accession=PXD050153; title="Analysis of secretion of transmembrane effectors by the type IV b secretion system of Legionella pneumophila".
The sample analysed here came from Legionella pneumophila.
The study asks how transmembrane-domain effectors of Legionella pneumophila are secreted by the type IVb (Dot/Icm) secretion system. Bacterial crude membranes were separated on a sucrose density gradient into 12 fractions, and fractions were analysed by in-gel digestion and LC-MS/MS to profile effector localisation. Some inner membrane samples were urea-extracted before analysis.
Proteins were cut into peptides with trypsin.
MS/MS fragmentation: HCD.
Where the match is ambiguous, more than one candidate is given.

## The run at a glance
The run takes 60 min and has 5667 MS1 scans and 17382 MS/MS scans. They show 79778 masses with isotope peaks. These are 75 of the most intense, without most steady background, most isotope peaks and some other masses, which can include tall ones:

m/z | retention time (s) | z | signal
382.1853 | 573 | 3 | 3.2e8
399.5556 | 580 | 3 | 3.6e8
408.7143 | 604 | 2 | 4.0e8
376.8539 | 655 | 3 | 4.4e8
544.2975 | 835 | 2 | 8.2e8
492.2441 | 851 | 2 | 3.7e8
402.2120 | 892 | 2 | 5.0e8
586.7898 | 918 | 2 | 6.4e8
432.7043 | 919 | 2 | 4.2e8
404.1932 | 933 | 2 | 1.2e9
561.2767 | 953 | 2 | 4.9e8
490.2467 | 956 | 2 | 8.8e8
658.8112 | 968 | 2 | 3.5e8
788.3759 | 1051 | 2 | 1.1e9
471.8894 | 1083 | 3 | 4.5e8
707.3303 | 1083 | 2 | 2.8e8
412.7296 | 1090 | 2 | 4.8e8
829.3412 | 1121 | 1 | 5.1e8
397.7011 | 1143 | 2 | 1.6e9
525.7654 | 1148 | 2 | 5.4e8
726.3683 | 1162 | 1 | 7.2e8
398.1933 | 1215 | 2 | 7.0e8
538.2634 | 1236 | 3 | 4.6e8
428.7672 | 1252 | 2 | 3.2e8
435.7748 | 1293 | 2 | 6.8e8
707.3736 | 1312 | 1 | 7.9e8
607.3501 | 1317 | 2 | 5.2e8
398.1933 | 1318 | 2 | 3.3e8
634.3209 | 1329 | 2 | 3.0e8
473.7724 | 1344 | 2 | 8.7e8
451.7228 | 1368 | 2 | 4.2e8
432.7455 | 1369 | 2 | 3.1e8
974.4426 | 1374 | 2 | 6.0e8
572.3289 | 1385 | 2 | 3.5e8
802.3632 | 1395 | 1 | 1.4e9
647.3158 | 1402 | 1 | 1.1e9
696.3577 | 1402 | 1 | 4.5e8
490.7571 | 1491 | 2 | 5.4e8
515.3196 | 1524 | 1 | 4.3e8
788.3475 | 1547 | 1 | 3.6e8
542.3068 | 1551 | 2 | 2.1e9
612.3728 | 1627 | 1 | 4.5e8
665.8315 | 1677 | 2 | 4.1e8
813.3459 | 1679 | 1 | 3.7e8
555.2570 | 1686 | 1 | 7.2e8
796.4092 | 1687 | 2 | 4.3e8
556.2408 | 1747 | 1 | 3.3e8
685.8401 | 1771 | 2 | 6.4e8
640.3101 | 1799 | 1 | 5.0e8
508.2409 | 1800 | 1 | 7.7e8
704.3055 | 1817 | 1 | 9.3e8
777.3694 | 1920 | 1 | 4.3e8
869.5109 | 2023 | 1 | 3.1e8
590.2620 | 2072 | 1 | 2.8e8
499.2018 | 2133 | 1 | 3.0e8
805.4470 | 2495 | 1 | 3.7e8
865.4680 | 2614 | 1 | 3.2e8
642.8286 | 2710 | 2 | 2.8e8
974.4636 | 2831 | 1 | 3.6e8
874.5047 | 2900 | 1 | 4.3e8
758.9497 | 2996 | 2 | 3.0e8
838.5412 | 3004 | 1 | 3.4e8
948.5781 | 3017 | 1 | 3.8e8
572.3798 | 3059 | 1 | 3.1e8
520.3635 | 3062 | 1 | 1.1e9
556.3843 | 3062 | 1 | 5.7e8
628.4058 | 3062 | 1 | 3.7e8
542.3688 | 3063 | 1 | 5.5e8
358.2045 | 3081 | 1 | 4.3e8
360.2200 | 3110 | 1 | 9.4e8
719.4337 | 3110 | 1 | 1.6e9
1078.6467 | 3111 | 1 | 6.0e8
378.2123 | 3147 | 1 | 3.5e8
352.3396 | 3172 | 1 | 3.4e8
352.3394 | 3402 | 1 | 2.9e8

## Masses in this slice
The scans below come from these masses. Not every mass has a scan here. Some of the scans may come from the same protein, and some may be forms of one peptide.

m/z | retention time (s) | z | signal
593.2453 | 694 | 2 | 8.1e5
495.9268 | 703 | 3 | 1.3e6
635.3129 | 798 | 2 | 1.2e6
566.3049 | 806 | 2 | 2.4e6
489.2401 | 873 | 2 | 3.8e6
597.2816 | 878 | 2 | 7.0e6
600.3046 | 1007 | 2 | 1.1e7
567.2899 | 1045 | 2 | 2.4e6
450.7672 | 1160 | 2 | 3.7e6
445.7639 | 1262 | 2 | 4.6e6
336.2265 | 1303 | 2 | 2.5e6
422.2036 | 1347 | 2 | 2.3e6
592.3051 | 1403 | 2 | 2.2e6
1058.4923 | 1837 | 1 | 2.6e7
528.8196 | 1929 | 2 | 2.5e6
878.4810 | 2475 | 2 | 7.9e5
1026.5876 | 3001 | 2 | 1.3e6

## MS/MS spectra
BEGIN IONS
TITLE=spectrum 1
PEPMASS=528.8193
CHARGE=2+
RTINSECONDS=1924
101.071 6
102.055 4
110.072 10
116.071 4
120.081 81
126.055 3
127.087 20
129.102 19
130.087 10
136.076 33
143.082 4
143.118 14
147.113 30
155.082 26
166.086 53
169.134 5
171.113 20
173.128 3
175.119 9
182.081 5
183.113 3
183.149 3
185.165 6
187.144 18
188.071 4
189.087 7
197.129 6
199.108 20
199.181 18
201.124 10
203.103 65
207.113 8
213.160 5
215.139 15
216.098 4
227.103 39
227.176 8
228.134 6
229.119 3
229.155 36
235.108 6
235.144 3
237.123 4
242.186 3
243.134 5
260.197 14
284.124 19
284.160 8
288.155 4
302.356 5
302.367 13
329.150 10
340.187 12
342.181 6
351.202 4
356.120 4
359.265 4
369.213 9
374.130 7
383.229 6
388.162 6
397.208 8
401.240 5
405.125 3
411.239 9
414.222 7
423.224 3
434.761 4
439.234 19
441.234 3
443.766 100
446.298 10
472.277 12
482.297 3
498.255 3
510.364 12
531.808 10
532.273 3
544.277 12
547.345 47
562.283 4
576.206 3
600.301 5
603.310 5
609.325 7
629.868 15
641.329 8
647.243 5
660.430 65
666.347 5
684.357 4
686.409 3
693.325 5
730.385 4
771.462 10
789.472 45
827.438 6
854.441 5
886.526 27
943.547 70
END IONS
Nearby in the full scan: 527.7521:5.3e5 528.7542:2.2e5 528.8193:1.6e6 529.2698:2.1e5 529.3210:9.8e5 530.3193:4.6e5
Likeliest peptide: IGPEITSVLK
ID confidence: 99%
Alternative assignments: none
From: Membrane protein insertase YidC (yidC, Q5ZR81)
Labelled peaks: E immonium 102.055, y1-H2O 129.102, y1-NH3 130.087, a2 143.118, y1 147.113, b2 171.113, y2-H2O 242.186, y2 260.197, internal-GPE 284.124, internal-TSV 288.155, internal-PEI 340.187, y3 359.265, a4 369.213, b4 397.208, internal-ITSV 401.240, y8-H2O(2+) 434.761, internal-PEIT 441.234, y8(2+) 443.766, y4 446.298, y9(2+) 472.277, y5 547.345, y6 660.430, y7-H2O 771.462, y7 789.472, y8 886.526, y9 943.547

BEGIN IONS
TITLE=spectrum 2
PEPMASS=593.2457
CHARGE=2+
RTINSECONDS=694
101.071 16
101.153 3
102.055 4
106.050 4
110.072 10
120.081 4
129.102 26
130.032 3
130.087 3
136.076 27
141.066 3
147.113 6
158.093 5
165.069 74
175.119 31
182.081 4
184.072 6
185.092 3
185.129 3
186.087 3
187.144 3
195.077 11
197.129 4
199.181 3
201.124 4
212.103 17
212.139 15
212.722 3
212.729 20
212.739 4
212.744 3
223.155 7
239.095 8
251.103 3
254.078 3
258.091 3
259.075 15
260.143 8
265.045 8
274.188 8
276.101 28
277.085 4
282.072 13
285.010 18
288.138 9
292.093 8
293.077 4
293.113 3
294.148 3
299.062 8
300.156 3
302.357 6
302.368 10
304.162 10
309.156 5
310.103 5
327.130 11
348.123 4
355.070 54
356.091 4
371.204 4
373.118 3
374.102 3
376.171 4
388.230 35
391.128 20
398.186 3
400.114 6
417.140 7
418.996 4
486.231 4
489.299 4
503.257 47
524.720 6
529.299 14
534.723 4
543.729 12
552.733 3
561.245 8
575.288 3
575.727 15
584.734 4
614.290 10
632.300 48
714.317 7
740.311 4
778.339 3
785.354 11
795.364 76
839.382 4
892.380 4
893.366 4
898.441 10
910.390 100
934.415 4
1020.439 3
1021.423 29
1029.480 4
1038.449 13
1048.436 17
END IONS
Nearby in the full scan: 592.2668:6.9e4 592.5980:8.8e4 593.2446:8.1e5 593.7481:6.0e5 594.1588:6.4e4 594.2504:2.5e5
Likeliest peptide: M[Oxidation]QDYEDNVR
ID confidence: 99%
Alternative assignments: none
From: GTP pyrophosphokinase (C3928_07335, A0A2S6EZH1)
Labelled peaks: Q immonium 101.071, E immonium 102.055, Y immonium 136.076, y1-NH3 158.093, y1 175.119, b2-CH4SO 212.103, b2-H2O 258.091, b2-NH3 259.075, y2 274.188, b2 276.101, internal-YE 293.113, b3-CH4SO 327.130, y3-NH3 371.204, b3-H2O 373.118, b3-NH3 374.102, y3 388.230, b3 391.128, y6(2+) 398.186, y4-NH3 486.231, y4 503.257, precursor-CH4SO(2+) 561.245, precursor-NH3(2+) 584.734, y5-H2O 614.290, y5 632.300, y6-NH3 778.339, y6 795.364, y7-H2O 892.380, y7-NH3 893.366, y7 910.390, y8-H2O 1020.439, y8-NH3 1021.423, y8 1038.449

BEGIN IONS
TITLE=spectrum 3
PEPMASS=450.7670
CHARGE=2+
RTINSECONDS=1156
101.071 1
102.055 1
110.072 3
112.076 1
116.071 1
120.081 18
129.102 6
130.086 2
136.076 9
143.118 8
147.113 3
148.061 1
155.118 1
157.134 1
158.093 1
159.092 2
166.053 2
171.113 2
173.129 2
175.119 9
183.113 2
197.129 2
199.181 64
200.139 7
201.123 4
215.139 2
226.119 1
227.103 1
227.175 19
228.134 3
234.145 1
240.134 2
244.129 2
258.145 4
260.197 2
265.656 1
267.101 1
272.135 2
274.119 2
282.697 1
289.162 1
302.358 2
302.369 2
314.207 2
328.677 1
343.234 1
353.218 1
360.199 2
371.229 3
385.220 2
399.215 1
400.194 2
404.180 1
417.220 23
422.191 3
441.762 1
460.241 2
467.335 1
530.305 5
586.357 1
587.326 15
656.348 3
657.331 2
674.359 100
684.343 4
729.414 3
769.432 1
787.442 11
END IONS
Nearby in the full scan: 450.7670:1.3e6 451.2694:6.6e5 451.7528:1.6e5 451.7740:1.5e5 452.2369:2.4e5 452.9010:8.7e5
Likeliest peptide: LLSGLGANR
ID confidence: 99%
Alternative assignments: none
From: Cation:proton antiporter (I8Y58_000586, A0AAN5KPD1)
Labelled peaks: internal-GL-CO 143.118, y1-NH3 158.093, internal-GL 171.113, internal-LS-CO 173.129, y1 175.119, internal-LS-H2O 183.113, a2 199.181, internal-LS 201.123, b2 227.175, internal-GLG 228.134, internal-LSG-H2O 240.134, internal-LSG 258.145, y5(2+) 265.656, y2-NH3 272.135, y2 289.162, b3 314.207, y7-H2O(2+) 328.677, a4 343.234, b4-H2O 353.218, y3 360.199, b4 371.229, y8-H2O(2+) 385.220, y4-NH3 400.194, y4 417.220, precursor-H2O(2+) 441.762, y5 530.305, y6 587.326, y7-H2O 656.348, y7-NH3 657.331, y7 674.359, y8-H2O 769.432, y8 787.442

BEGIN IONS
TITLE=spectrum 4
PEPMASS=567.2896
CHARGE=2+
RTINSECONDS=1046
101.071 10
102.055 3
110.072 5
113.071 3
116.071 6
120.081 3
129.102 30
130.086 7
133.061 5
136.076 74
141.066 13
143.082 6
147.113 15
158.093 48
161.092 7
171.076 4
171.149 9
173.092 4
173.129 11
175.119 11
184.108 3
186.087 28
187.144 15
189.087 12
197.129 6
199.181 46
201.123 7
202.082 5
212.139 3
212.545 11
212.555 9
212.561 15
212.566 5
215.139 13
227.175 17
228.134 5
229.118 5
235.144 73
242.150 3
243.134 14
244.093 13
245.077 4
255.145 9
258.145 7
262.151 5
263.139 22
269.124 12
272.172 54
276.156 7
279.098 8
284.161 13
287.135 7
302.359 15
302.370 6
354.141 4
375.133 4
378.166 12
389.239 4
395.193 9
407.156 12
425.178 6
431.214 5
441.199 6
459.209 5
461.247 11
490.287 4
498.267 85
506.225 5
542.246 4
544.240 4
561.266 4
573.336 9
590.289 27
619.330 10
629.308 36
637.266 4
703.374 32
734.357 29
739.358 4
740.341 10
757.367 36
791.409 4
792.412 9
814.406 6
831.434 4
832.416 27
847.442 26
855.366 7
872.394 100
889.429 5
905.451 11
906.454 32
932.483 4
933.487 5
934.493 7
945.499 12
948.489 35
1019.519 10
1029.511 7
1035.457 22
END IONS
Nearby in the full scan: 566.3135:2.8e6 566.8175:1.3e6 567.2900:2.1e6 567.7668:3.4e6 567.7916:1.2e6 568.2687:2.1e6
Likeliest peptide: NATLDETIEK
ID confidence: 99%
Alternative assignments: none
From: Uncharacterized protein (JBJ86_13510, A0AAN5PL70)
Labelled peaks: E immonium 102.055, y1-H2O 129.102, y1-NH3 130.086, y1 147.113, a2 158.093, b2 186.087, y2-H2O 258.145, b3-H2O 269.124, y2 276.156, b3 287.135, y3 389.239, y4 490.287, y5 619.330, y6 734.357, y7 847.442, y8 948.489, y9 1019.519

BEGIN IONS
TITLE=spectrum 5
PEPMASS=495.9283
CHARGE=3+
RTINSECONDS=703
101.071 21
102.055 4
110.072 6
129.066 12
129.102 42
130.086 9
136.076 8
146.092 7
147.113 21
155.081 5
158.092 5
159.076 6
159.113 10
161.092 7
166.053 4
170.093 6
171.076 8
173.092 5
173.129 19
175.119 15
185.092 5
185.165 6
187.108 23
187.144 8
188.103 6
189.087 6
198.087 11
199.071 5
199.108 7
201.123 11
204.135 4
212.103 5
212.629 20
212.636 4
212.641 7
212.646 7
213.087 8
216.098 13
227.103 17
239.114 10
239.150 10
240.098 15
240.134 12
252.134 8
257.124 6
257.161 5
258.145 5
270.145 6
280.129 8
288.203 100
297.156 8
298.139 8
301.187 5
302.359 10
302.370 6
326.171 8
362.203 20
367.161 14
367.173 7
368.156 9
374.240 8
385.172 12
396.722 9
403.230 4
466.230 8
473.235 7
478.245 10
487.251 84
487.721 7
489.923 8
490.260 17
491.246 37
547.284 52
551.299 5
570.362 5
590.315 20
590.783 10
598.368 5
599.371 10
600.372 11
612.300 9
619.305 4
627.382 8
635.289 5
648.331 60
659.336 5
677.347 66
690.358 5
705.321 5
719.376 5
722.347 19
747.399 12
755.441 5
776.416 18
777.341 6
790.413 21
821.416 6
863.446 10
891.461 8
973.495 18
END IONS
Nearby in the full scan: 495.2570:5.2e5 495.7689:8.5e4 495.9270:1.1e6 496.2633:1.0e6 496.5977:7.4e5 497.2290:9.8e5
Likeliest peptide: QQQKPEVTGSDLR
ID confidence: 99%
Alternative assignments: none
From: GTP pyrophosphokinase (C3928_07335, A0A2S6EZH1)
Labelled peaks: a1 101.071, E immonium 102.055, y1-NH3 158.092, y1 175.119, b2-H2O 239.114, b2-NH3 240.098, internal-VTG-H2O 240.134, b2 257.124, internal-VTG 258.145, y2 288.203, b5-NH3(2+) 297.156, internal-PEV 326.171, b3-H2O 367.173, b3-NH3 368.156, y3 403.230, y4-NH3 473.235, y9-H2O(2+) 478.245, y9(2+) 487.251, precursor-H2O(3+) 489.923, y4 490.260, y5 547.284, y10(2+) 551.299, b11-H2O(2+) 590.783, y6 648.331, b6-NH3 722.347, y7 747.399, b7-NH3 821.416, y9 973.495

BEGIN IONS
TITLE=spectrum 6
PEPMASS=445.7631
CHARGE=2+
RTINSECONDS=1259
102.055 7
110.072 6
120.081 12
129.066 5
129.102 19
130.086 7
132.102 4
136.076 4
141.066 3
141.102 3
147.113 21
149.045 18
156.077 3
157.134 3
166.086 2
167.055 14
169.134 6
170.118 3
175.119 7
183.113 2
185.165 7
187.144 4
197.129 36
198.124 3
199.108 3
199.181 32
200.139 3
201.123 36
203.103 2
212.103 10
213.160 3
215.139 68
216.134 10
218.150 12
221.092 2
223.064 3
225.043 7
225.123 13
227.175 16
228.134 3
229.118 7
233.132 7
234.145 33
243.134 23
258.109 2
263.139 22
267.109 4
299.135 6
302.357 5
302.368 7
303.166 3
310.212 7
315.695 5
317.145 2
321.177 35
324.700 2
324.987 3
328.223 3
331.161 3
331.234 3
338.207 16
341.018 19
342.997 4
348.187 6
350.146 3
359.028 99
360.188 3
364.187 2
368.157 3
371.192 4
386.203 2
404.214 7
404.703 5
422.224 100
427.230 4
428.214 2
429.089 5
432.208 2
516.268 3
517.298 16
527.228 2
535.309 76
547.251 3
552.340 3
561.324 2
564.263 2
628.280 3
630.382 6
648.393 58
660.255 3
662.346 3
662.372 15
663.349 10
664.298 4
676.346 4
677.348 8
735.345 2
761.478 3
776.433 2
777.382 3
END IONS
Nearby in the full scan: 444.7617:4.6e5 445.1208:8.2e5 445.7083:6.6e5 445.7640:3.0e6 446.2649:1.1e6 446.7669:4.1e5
Likeliest peptide: ELLLTSSK
ID confidence: 99%
Alternative assignments: none
From: Cell shape-determining protein MreC (mreC, A0A0C9NKP6)
Labelled peaks: a1 102.055, y1-H2O 129.102, y1-NH3 130.086, y1 147.113, internal-LL-CO 199.181, y4-NH3(2+) 203.103, a2 215.139, y2-H2O 216.134, b2-H2O 225.123, internal-LL 227.175, y2 234.145, b2 243.134, y3-H2O 303.166, y6-H2O(2+) 315.695, y3 321.177, y6(2+) 324.700, a3 328.223, b3-H2O 338.207, y4-H2O 404.214, y4 422.224, y5-H2O 517.298, y5 535.309, b5-H2O 552.340, y6-H2O 630.382, y6 648.393, y7 761.478

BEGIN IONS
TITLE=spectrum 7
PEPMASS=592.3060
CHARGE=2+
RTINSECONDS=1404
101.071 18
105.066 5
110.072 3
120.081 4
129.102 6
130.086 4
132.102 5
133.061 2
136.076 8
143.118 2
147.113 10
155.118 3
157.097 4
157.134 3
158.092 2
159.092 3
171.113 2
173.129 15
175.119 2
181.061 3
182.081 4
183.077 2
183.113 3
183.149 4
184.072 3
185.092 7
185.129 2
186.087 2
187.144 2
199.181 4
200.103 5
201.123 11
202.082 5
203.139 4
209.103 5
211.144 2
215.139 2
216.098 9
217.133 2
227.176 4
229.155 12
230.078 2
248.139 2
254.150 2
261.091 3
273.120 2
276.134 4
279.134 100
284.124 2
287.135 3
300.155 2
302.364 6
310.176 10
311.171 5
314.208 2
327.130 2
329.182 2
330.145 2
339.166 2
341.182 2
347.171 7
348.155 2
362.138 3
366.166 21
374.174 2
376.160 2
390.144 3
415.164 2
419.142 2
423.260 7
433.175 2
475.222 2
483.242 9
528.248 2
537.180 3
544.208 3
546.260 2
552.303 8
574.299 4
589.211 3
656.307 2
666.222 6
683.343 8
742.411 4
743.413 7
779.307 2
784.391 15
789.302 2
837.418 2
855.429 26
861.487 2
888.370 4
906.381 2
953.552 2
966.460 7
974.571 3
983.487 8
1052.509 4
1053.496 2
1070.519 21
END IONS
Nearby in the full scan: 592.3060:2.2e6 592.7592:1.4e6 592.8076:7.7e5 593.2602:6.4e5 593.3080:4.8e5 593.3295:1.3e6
Likeliest peptide: ISQATMELYK
ID confidence: 99%
Alternative assignments: none
From: Membrane protein insertase YidC (yidC, Q5ZR81)
Labelled peaks: Q immonium 101.071, y1-H2O 129.102, y1-NH3 130.086, Y immonium 136.076, y1 147.113, a2 173.129, b2-H2O 183.113, b2 201.123, internal-SQA 287.135, y2 310.176, b3-H2O 311.171, b3 329.182, internal-TME 362.138, internal-MEL 374.174, y3 423.260, internal-ATME 433.175, internal-TMEL 475.222, y8-H2O(2+) 483.242, y4 552.303, y5 683.343, y6 784.391, y7-H2O 837.418, y7 855.429, y8-NH3 966.460, y8 983.487, y9-H2O 1052.509, y9-NH3 1053.496, y9 1070.519

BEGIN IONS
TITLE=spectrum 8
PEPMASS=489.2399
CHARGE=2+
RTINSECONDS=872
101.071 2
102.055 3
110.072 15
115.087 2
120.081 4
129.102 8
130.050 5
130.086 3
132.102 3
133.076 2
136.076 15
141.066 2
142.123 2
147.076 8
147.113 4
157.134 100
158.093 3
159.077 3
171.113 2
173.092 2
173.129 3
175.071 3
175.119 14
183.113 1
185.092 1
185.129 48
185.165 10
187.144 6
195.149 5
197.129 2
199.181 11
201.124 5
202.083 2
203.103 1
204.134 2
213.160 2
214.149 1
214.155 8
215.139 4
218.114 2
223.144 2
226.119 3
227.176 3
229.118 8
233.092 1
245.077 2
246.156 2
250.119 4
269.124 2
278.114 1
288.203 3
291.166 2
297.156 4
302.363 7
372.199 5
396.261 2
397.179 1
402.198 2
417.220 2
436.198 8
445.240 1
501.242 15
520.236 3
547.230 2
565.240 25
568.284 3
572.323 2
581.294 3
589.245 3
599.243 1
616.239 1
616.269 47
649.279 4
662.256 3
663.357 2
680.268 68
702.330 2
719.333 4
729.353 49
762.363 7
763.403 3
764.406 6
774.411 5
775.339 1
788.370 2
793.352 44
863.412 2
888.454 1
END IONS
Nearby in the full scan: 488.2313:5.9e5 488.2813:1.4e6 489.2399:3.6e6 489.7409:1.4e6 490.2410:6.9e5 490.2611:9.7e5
Likeliest peptide: ALIDENM[Oxidation]R
ID confidence: 99%
Alternative assignments: none
From: Cell shape-determining protein MreC (mreC, A0A0C9NKP6)
Labelled peaks: E immonium 102.055, a2 157.134, y1-NH3 158.093, y1 175.119, b2 185.129, internal-LI-CO 199.181, internal-ID-CO 201.124, internal-LI 227.176, internal-ID 229.118, internal-DE 245.077, y3-CH4SO 372.199, y6(2+) 397.179, y3 436.198, y4-CH4SO 501.242, y4-H2O 547.230, y4 565.240, y5-CH4SO 616.269, y5-H2O 662.256, y5 680.268, y6-CH4SO 729.353, y6-H2O 775.339, y6 793.352

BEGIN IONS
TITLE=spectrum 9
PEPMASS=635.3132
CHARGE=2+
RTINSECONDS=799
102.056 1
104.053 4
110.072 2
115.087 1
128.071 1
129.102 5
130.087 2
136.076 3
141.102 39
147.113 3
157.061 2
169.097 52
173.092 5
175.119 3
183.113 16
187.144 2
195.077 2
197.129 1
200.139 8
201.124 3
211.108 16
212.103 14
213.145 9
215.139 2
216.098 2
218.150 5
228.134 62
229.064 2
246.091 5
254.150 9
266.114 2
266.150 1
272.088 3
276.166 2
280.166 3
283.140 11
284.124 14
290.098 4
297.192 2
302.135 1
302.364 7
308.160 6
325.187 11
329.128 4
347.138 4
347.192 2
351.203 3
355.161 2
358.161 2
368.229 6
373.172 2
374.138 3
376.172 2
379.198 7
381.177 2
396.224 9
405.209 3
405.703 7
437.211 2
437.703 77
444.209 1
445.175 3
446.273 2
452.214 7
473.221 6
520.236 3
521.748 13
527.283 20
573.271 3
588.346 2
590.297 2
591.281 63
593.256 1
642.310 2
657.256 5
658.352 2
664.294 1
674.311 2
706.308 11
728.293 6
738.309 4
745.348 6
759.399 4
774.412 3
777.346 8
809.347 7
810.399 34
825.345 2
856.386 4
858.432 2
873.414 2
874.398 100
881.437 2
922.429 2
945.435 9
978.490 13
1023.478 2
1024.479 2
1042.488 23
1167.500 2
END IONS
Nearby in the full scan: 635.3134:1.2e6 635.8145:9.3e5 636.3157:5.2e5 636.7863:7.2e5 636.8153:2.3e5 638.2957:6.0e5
Likeliest peptide: LNPAPADPM[Oxidation]Q[Deamidated]AK
ID confidence: 99%
Alternative assignments: none
From: Membrane protein insertase YidC (yidC, Q5ZR81)
Labelled peaks: M immonium 104.053, y1-H2O 129.102, y1-NH3 130.087, internal-PA-CO 141.102, y1 147.113, internal-PA 169.097, a2 200.139, y2-NH3 201.124, b2-NH3 211.108, internal-NP 212.103, y2 218.150, b2 228.134, internal-PAP 266.150, internal-NPA 283.140, internal-PAD 284.124, a3 297.192, b3-NH3 308.160, b3 325.187, y3 347.192, internal-APAD 355.161, a4 368.229, internal-PM[Oxidation]Q[Deamidated] 374.138, b4-NH3 379.198, internal-PADP 381.177, b4 396.224, y8-CH4SO(2+) 405.703, y8(2+) 437.703, internal-PM[Oxidation]Q[Deamidated]A 445.175, internal-PAPAD 452.214, y9(2+) 473.221, y10(2+) 521.748, y5-CH4SO 527.283, y5 591.281, y6-CH4SO 642.310, internal-PADPM[Oxidation]Q[Deamidated] 657.256, y6 706.308, y7 777.346, y8-CH4SO 810.399, y8-H2O 856.386, y8 874.398, y9-CH4SO 881.437, y9 945.435, y10-CH4SO 978.490, y10-H2O 1024.479, y10 1042.488

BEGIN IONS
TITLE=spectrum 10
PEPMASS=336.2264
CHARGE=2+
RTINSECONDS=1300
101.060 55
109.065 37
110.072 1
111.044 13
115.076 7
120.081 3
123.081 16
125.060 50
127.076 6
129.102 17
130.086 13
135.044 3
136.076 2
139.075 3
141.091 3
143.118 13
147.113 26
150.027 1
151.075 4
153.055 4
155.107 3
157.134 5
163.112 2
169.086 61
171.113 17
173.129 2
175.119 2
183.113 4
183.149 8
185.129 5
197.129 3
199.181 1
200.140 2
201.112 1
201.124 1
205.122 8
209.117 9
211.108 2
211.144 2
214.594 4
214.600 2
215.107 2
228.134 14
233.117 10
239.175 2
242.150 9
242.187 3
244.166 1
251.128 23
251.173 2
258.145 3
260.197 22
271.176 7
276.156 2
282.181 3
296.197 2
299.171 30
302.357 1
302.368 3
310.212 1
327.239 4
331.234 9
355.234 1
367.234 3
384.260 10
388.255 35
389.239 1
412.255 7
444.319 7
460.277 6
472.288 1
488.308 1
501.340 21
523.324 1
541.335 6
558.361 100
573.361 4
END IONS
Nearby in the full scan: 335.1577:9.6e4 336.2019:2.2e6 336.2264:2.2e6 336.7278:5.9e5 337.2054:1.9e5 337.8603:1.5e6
Likeliest peptide: LGIGAIK
ID confidence: 99%
Alternative assignments: none
From: GTP pyrophosphokinase (C3928_07335, A0A2S6EZH1)
Labelled peaks: y1-H2O 129.102, y1-NH3 130.086, a2 143.118, y1 147.113, b2 171.113, internal-GIG 228.134, internal-IGA 242.150, y2-H2O 242.187, y5(2+) 251.173, y2 260.197, internal-GIGA 299.171, y3 331.234, internal-IGAI 355.234, a5 384.260, y4 388.255, b5 412.255, y5 501.340, y6-NH3 541.335, y6 558.361

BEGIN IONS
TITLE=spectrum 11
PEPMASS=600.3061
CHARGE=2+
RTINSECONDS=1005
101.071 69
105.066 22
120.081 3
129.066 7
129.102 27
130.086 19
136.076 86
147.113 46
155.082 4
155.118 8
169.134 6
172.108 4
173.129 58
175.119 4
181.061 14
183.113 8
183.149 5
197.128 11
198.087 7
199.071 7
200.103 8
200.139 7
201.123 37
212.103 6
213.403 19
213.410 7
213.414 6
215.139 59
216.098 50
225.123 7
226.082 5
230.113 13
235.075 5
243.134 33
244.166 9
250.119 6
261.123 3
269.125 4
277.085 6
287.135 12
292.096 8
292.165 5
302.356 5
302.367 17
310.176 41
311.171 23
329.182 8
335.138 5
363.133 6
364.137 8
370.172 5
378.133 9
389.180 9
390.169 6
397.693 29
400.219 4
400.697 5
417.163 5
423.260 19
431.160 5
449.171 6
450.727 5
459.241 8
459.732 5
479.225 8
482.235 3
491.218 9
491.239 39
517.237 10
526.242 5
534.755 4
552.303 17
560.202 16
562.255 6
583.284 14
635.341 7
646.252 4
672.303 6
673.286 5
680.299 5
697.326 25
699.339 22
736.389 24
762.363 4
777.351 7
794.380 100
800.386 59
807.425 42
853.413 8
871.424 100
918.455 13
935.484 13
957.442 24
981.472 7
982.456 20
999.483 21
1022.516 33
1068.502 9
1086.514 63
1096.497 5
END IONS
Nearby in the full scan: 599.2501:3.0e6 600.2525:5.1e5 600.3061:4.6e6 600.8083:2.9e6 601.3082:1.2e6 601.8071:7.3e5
Against scan 7, this peptide measures about 16.00 Da heavier. Recurring here: scan 7's b2, b3, y1, y2, y3 and y4. Shifted by that mass: that scan's y5 to 699.339, y6 to 800.386, y7 to 871.424, y8 to 999.483, y9 to 1086.514.
Likeliest peptide: ISQATM[Oxidation]ELYK
ID confidence: 99%
Alternative assignments: none
From: Membrane protein insertase YidC (yidC, Q5ZR81)
Labelled peaks: Q immonium 101.071, y1-H2O 129.102, y1-NH3 130.086, Y immonium 136.076, y1 147.113, internal-QA-CO 172.108, a2 173.129, b2-H2O 183.113, internal-SQ-H2O 198.087, internal-QA 200.103, b2 201.123, internal-EL-CO 215.139, internal-SQ 216.098, internal-EL-H2O 225.123, internal-EL 243.134, internal-SQA-H2O 269.125, internal-M[Oxidation]E 277.085, internal-SQA 287.135, y2-H2O 292.165, y2 310.176, b3-H2O 311.171, b3 329.182, internal-TM[Oxidation]E 378.133, internal-M[Oxidation]EL 390.169, b4 400.219, y6(2+) 400.697, y3 423.260, internal-ATM[Oxidation]E 449.171, internal-TM[Oxidation]EL 491.218, y8-H2O(2+) 491.239, y9-H2O(2+) 534.755, y4 552.303, y5-CH4SO 635.341, y5 699.339, y6-CH4SO 736.389, b7 777.351, y6 800.386, y7-CH4SO 807.425, y7-H2O 853.413, y7 871.424, y8-CH4SO 935.484, y8-H2O 981.472, y8-NH3 982.456, y8 999.483, y9-CH4SO 1022.516, y9-H2O 1068.502, y9 1086.514

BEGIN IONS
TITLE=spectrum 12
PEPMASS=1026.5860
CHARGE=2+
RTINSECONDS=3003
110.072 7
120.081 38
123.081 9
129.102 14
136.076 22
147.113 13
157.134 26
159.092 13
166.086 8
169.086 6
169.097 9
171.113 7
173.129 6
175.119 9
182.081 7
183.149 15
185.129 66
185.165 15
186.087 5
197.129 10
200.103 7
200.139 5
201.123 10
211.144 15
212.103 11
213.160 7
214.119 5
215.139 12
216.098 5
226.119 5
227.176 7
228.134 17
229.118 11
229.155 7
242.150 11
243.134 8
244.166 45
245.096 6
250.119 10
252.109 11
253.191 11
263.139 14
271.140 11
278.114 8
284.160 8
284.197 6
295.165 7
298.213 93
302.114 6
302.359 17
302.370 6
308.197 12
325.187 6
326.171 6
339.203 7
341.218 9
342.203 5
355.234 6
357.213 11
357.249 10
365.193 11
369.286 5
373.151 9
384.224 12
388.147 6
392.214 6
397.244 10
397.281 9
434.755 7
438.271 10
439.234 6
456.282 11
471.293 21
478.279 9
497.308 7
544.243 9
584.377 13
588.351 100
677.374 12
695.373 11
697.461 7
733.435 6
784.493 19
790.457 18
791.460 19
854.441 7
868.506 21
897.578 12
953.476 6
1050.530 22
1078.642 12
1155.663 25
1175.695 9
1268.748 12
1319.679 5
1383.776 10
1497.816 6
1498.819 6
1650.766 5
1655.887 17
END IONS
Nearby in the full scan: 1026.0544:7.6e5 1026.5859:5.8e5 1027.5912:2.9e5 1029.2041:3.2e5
Likeliest peptide: AILVGTNDIEELSLINLPK
ID confidence: 99%
Alternative assignments: none
From: Cell shape-determining protein MreC (mreC, A0A0C9NKP6)
Labelled peaks: y1-H2O 129.102, y1 147.113, a2 157.134, b2 185.129, y2 244.166, b3 298.213, internal-NLP 325.187, internal-LIN 341.218, y3 357.249, a4 369.286, internal-GTND 388.147, b4 397.281, internal-INLP 438.271, y4 471.293, y5 584.377, y6 697.461, y7 784.493, y8 897.578, y10 1155.663, y11 1268.748, y12 1383.776, y13 1497.816, y13 M+1 1498.819, y15 1655.887

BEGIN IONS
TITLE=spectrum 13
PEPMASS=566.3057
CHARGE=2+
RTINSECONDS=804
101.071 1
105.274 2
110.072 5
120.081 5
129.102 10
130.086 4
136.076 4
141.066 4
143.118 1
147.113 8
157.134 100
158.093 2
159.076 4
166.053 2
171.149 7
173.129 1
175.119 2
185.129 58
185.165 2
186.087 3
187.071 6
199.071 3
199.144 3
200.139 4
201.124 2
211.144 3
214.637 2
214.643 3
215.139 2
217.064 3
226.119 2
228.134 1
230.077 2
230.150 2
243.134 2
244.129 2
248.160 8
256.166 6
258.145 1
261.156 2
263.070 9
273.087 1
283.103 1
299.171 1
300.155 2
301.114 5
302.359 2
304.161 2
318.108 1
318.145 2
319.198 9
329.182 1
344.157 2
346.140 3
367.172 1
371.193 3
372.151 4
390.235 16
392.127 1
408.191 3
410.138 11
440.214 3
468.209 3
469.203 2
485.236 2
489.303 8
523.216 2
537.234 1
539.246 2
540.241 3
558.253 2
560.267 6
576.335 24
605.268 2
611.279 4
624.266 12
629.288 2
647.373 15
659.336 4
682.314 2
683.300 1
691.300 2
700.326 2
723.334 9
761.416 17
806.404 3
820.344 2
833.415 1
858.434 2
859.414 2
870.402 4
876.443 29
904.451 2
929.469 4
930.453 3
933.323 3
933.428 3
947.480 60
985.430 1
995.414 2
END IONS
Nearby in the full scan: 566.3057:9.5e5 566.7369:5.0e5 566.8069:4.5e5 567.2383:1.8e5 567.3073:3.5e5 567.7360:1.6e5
Likeliest peptide: ALADNASVAATK
ID confidence: 99%
Alternative assignments: none
From: Flagellar M-ring protein (fliF, A0A128VFM1)
Labelled peaks: y1-H2O 129.102, y1-NH3 130.086, internal-AS-H2O 141.066, y1 147.113, a2 157.134, internal-NA-CO 158.093, internal-AS 159.076, b2 185.129, internal-NA 186.087, internal-AD 187.071, internal-AAT-H2O 226.119, internal-DN 230.077, y2-H2O 230.150, internal-AAT 244.129, y2 248.160, b3 256.166, internal-ASV 258.145, internal-LAD 300.155, internal-ADN 301.114, y3 319.198, internal-ASVA 329.182, b4 371.193, internal-ADNA 372.151, y4 390.235, b5-NH3 468.209, b5 485.236, y5 489.303, b6-NH3 539.246, y6 576.335, y7 647.373, y8 761.416, y9-H2O 858.434, y9-NH3 859.414, y9 876.443, y10-H2O 929.469, y10-NH3 930.453, y10 947.480

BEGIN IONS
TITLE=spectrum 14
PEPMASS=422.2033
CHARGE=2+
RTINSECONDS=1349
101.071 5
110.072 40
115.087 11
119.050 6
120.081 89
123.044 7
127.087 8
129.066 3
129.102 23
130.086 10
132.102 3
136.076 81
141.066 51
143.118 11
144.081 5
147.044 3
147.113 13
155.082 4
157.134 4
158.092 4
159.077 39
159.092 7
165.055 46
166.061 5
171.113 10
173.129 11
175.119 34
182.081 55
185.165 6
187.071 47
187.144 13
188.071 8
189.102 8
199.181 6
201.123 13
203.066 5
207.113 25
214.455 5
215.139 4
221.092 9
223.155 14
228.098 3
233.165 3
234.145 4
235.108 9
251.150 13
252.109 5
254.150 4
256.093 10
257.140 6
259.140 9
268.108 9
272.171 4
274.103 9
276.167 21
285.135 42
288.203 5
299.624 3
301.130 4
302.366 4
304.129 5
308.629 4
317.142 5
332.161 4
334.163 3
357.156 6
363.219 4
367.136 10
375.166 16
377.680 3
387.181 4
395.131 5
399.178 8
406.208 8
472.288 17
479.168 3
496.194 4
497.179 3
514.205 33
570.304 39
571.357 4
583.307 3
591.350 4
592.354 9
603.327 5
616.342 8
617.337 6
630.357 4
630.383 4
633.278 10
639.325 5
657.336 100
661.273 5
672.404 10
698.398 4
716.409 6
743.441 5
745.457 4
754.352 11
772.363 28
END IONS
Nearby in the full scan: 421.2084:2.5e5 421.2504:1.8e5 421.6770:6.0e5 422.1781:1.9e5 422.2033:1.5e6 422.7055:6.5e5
Likeliest peptide: ADSFFTR
ID confidence: 85%
Alternative assignments: other (15%)
From: KR domain-containing protein (C3928_08500, A0A2S6F027)
Labelled peaks: F immonium 120.081, y1-NH3 158.092, a2 159.077, y1 175.119, b2 187.071, b3-H2O 256.093, y2-NH3 259.140, b3 274.103, y2 276.167, y6-H2O(2+) 377.680, y3-NH3 406.208, y4 570.304, y5-H2O 639.325, y5 657.336, y6-H2O 754.352, y6 772.363

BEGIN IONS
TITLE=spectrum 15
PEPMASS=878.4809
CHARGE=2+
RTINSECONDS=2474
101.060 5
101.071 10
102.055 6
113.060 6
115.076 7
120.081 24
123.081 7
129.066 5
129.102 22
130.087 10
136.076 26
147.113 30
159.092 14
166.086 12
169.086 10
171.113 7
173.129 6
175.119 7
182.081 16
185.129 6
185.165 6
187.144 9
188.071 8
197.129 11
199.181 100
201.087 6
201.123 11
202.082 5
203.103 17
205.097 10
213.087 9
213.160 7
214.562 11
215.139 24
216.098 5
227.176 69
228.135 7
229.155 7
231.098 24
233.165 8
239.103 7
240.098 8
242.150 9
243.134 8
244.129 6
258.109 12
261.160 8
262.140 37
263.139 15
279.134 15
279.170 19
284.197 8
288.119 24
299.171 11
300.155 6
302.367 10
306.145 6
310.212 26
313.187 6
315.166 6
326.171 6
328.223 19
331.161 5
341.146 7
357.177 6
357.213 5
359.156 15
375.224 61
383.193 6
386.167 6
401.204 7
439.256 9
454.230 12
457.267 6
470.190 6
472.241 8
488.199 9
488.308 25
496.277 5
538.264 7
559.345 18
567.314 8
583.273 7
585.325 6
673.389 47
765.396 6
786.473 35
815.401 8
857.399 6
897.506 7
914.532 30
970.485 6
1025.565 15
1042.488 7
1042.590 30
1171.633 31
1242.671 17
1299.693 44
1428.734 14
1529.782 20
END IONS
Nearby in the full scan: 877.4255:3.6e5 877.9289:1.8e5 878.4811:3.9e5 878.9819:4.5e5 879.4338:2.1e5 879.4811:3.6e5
Likeliest peptide: LITEGAEQQINAILDK
ID confidence: 99%
Alternative assignments: none
From: Uncharacterized protein (JBJ86_13510, A0AAN5PL70)
Labelled peaks: Q immonium 101.071, E immonium 102.055, internal-GA 129.066, y1-H2O 129.102, y1-NH3 130.087, y1 147.113, internal-AI 185.129, internal-IT-CO 187.144, internal-IT-H2O 197.129, a2 199.181, internal-AE 201.087, internal-TE-CO 203.103, internal-TE-H2O 213.087, internal-IT 215.139, b2 227.176, internal-IN 228.135, internal-TE 231.098, internal-EQ-H2O 240.098, internal-QI 242.150, y2-H2O 244.129, internal-EQ 258.109, y2 262.140, internal-TEG 288.119, internal-INA 299.171, b3-H2O 310.212, b3 328.223, y3-H2O 357.213, internal-TEGA 359.156, y3 375.224, internal-EQQ 386.167, internal-ITEG 401.204, b4-H2O 439.256, b4 457.267, y4 488.308, b5-H2O 496.277, y5 559.345, b6-H2O 567.314, b6 585.325, y6 673.389, y14(2+) 765.396, y7 786.473, y8-NH3 897.506, y8 914.532, b9 970.485, y9-NH3 1025.565, y9 1042.590, y10 1171.633, y11 1242.671, y12 1299.693, y13 1428.734, y14 1529.782

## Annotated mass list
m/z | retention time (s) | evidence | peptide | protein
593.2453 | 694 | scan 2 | M[Oxidation]QDYEDNVR | GTP pyrophosphokinase (A0A2S6EZH1)
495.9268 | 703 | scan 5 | QQQKPEVTGSDLR | GTP pyrophosphokinase (A0A2S6EZH1)
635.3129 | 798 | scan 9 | LNPAPADPM[Oxidation]Q[Deamidated]AK | yidC
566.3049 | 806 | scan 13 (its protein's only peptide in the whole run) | ALADNASVAATK | fliF (rests on one peptide)
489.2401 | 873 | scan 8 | ALIDENM[Oxidation]R | mreC
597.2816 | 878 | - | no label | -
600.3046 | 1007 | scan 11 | ISQATM[Oxidation]ELYK | yidC
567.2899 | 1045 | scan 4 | NATLDETIEK | Uncharacterized protein (A0AAN5PL70)
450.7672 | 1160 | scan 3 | LLSGLGANR | Cation:proton antiporter (A0AAN5KPD1)
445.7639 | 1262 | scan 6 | ELLLTSSK | mreC
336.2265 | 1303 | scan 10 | LGIGAIK | GTP pyrophosphokinase (A0A2S6EZH1)
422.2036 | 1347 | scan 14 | ADSFFTR | KR domain-containing protein (A0A2S6F027)
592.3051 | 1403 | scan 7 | ISQATMELYK | yidC
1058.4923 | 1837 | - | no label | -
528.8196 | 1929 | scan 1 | IGPEITSVLK | yidC
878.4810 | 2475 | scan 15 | LITEGAEQQINAILDK | Uncharacterized protein (A0AAN5PL70)
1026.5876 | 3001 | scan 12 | AILVGTNDIEELSLINLPK | mreC

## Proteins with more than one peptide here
- Scans 1, 7, 9 and 11: 3 peptides of Membrane protein insertase YidC (yidC, Q5ZR81). These scans cover residues 317-326, 412-421 and 489-500 of its 556 residues.
- Scans 2, 5 and 10: 3 peptides of GTP pyrophosphokinase (C3928_07335, A0A2S6EZH1). These scans cover residues 193-199, 501-509 and 578-590 of its 734 residues.
- Scans 4 and 15: 2 peptides of Uncharacterized protein (JBJ86_13510, A0AAN5PL70). These scans cover residues 151-166 and 233-242 of its 304 residues.
- Scans 6, 8 and 12: 3 peptides of Cell shape-determining protein MreC (mreC, A0A0C9NKP6). These scans cover residues 81-88, 115-122 and 201-219 of its 302 residues.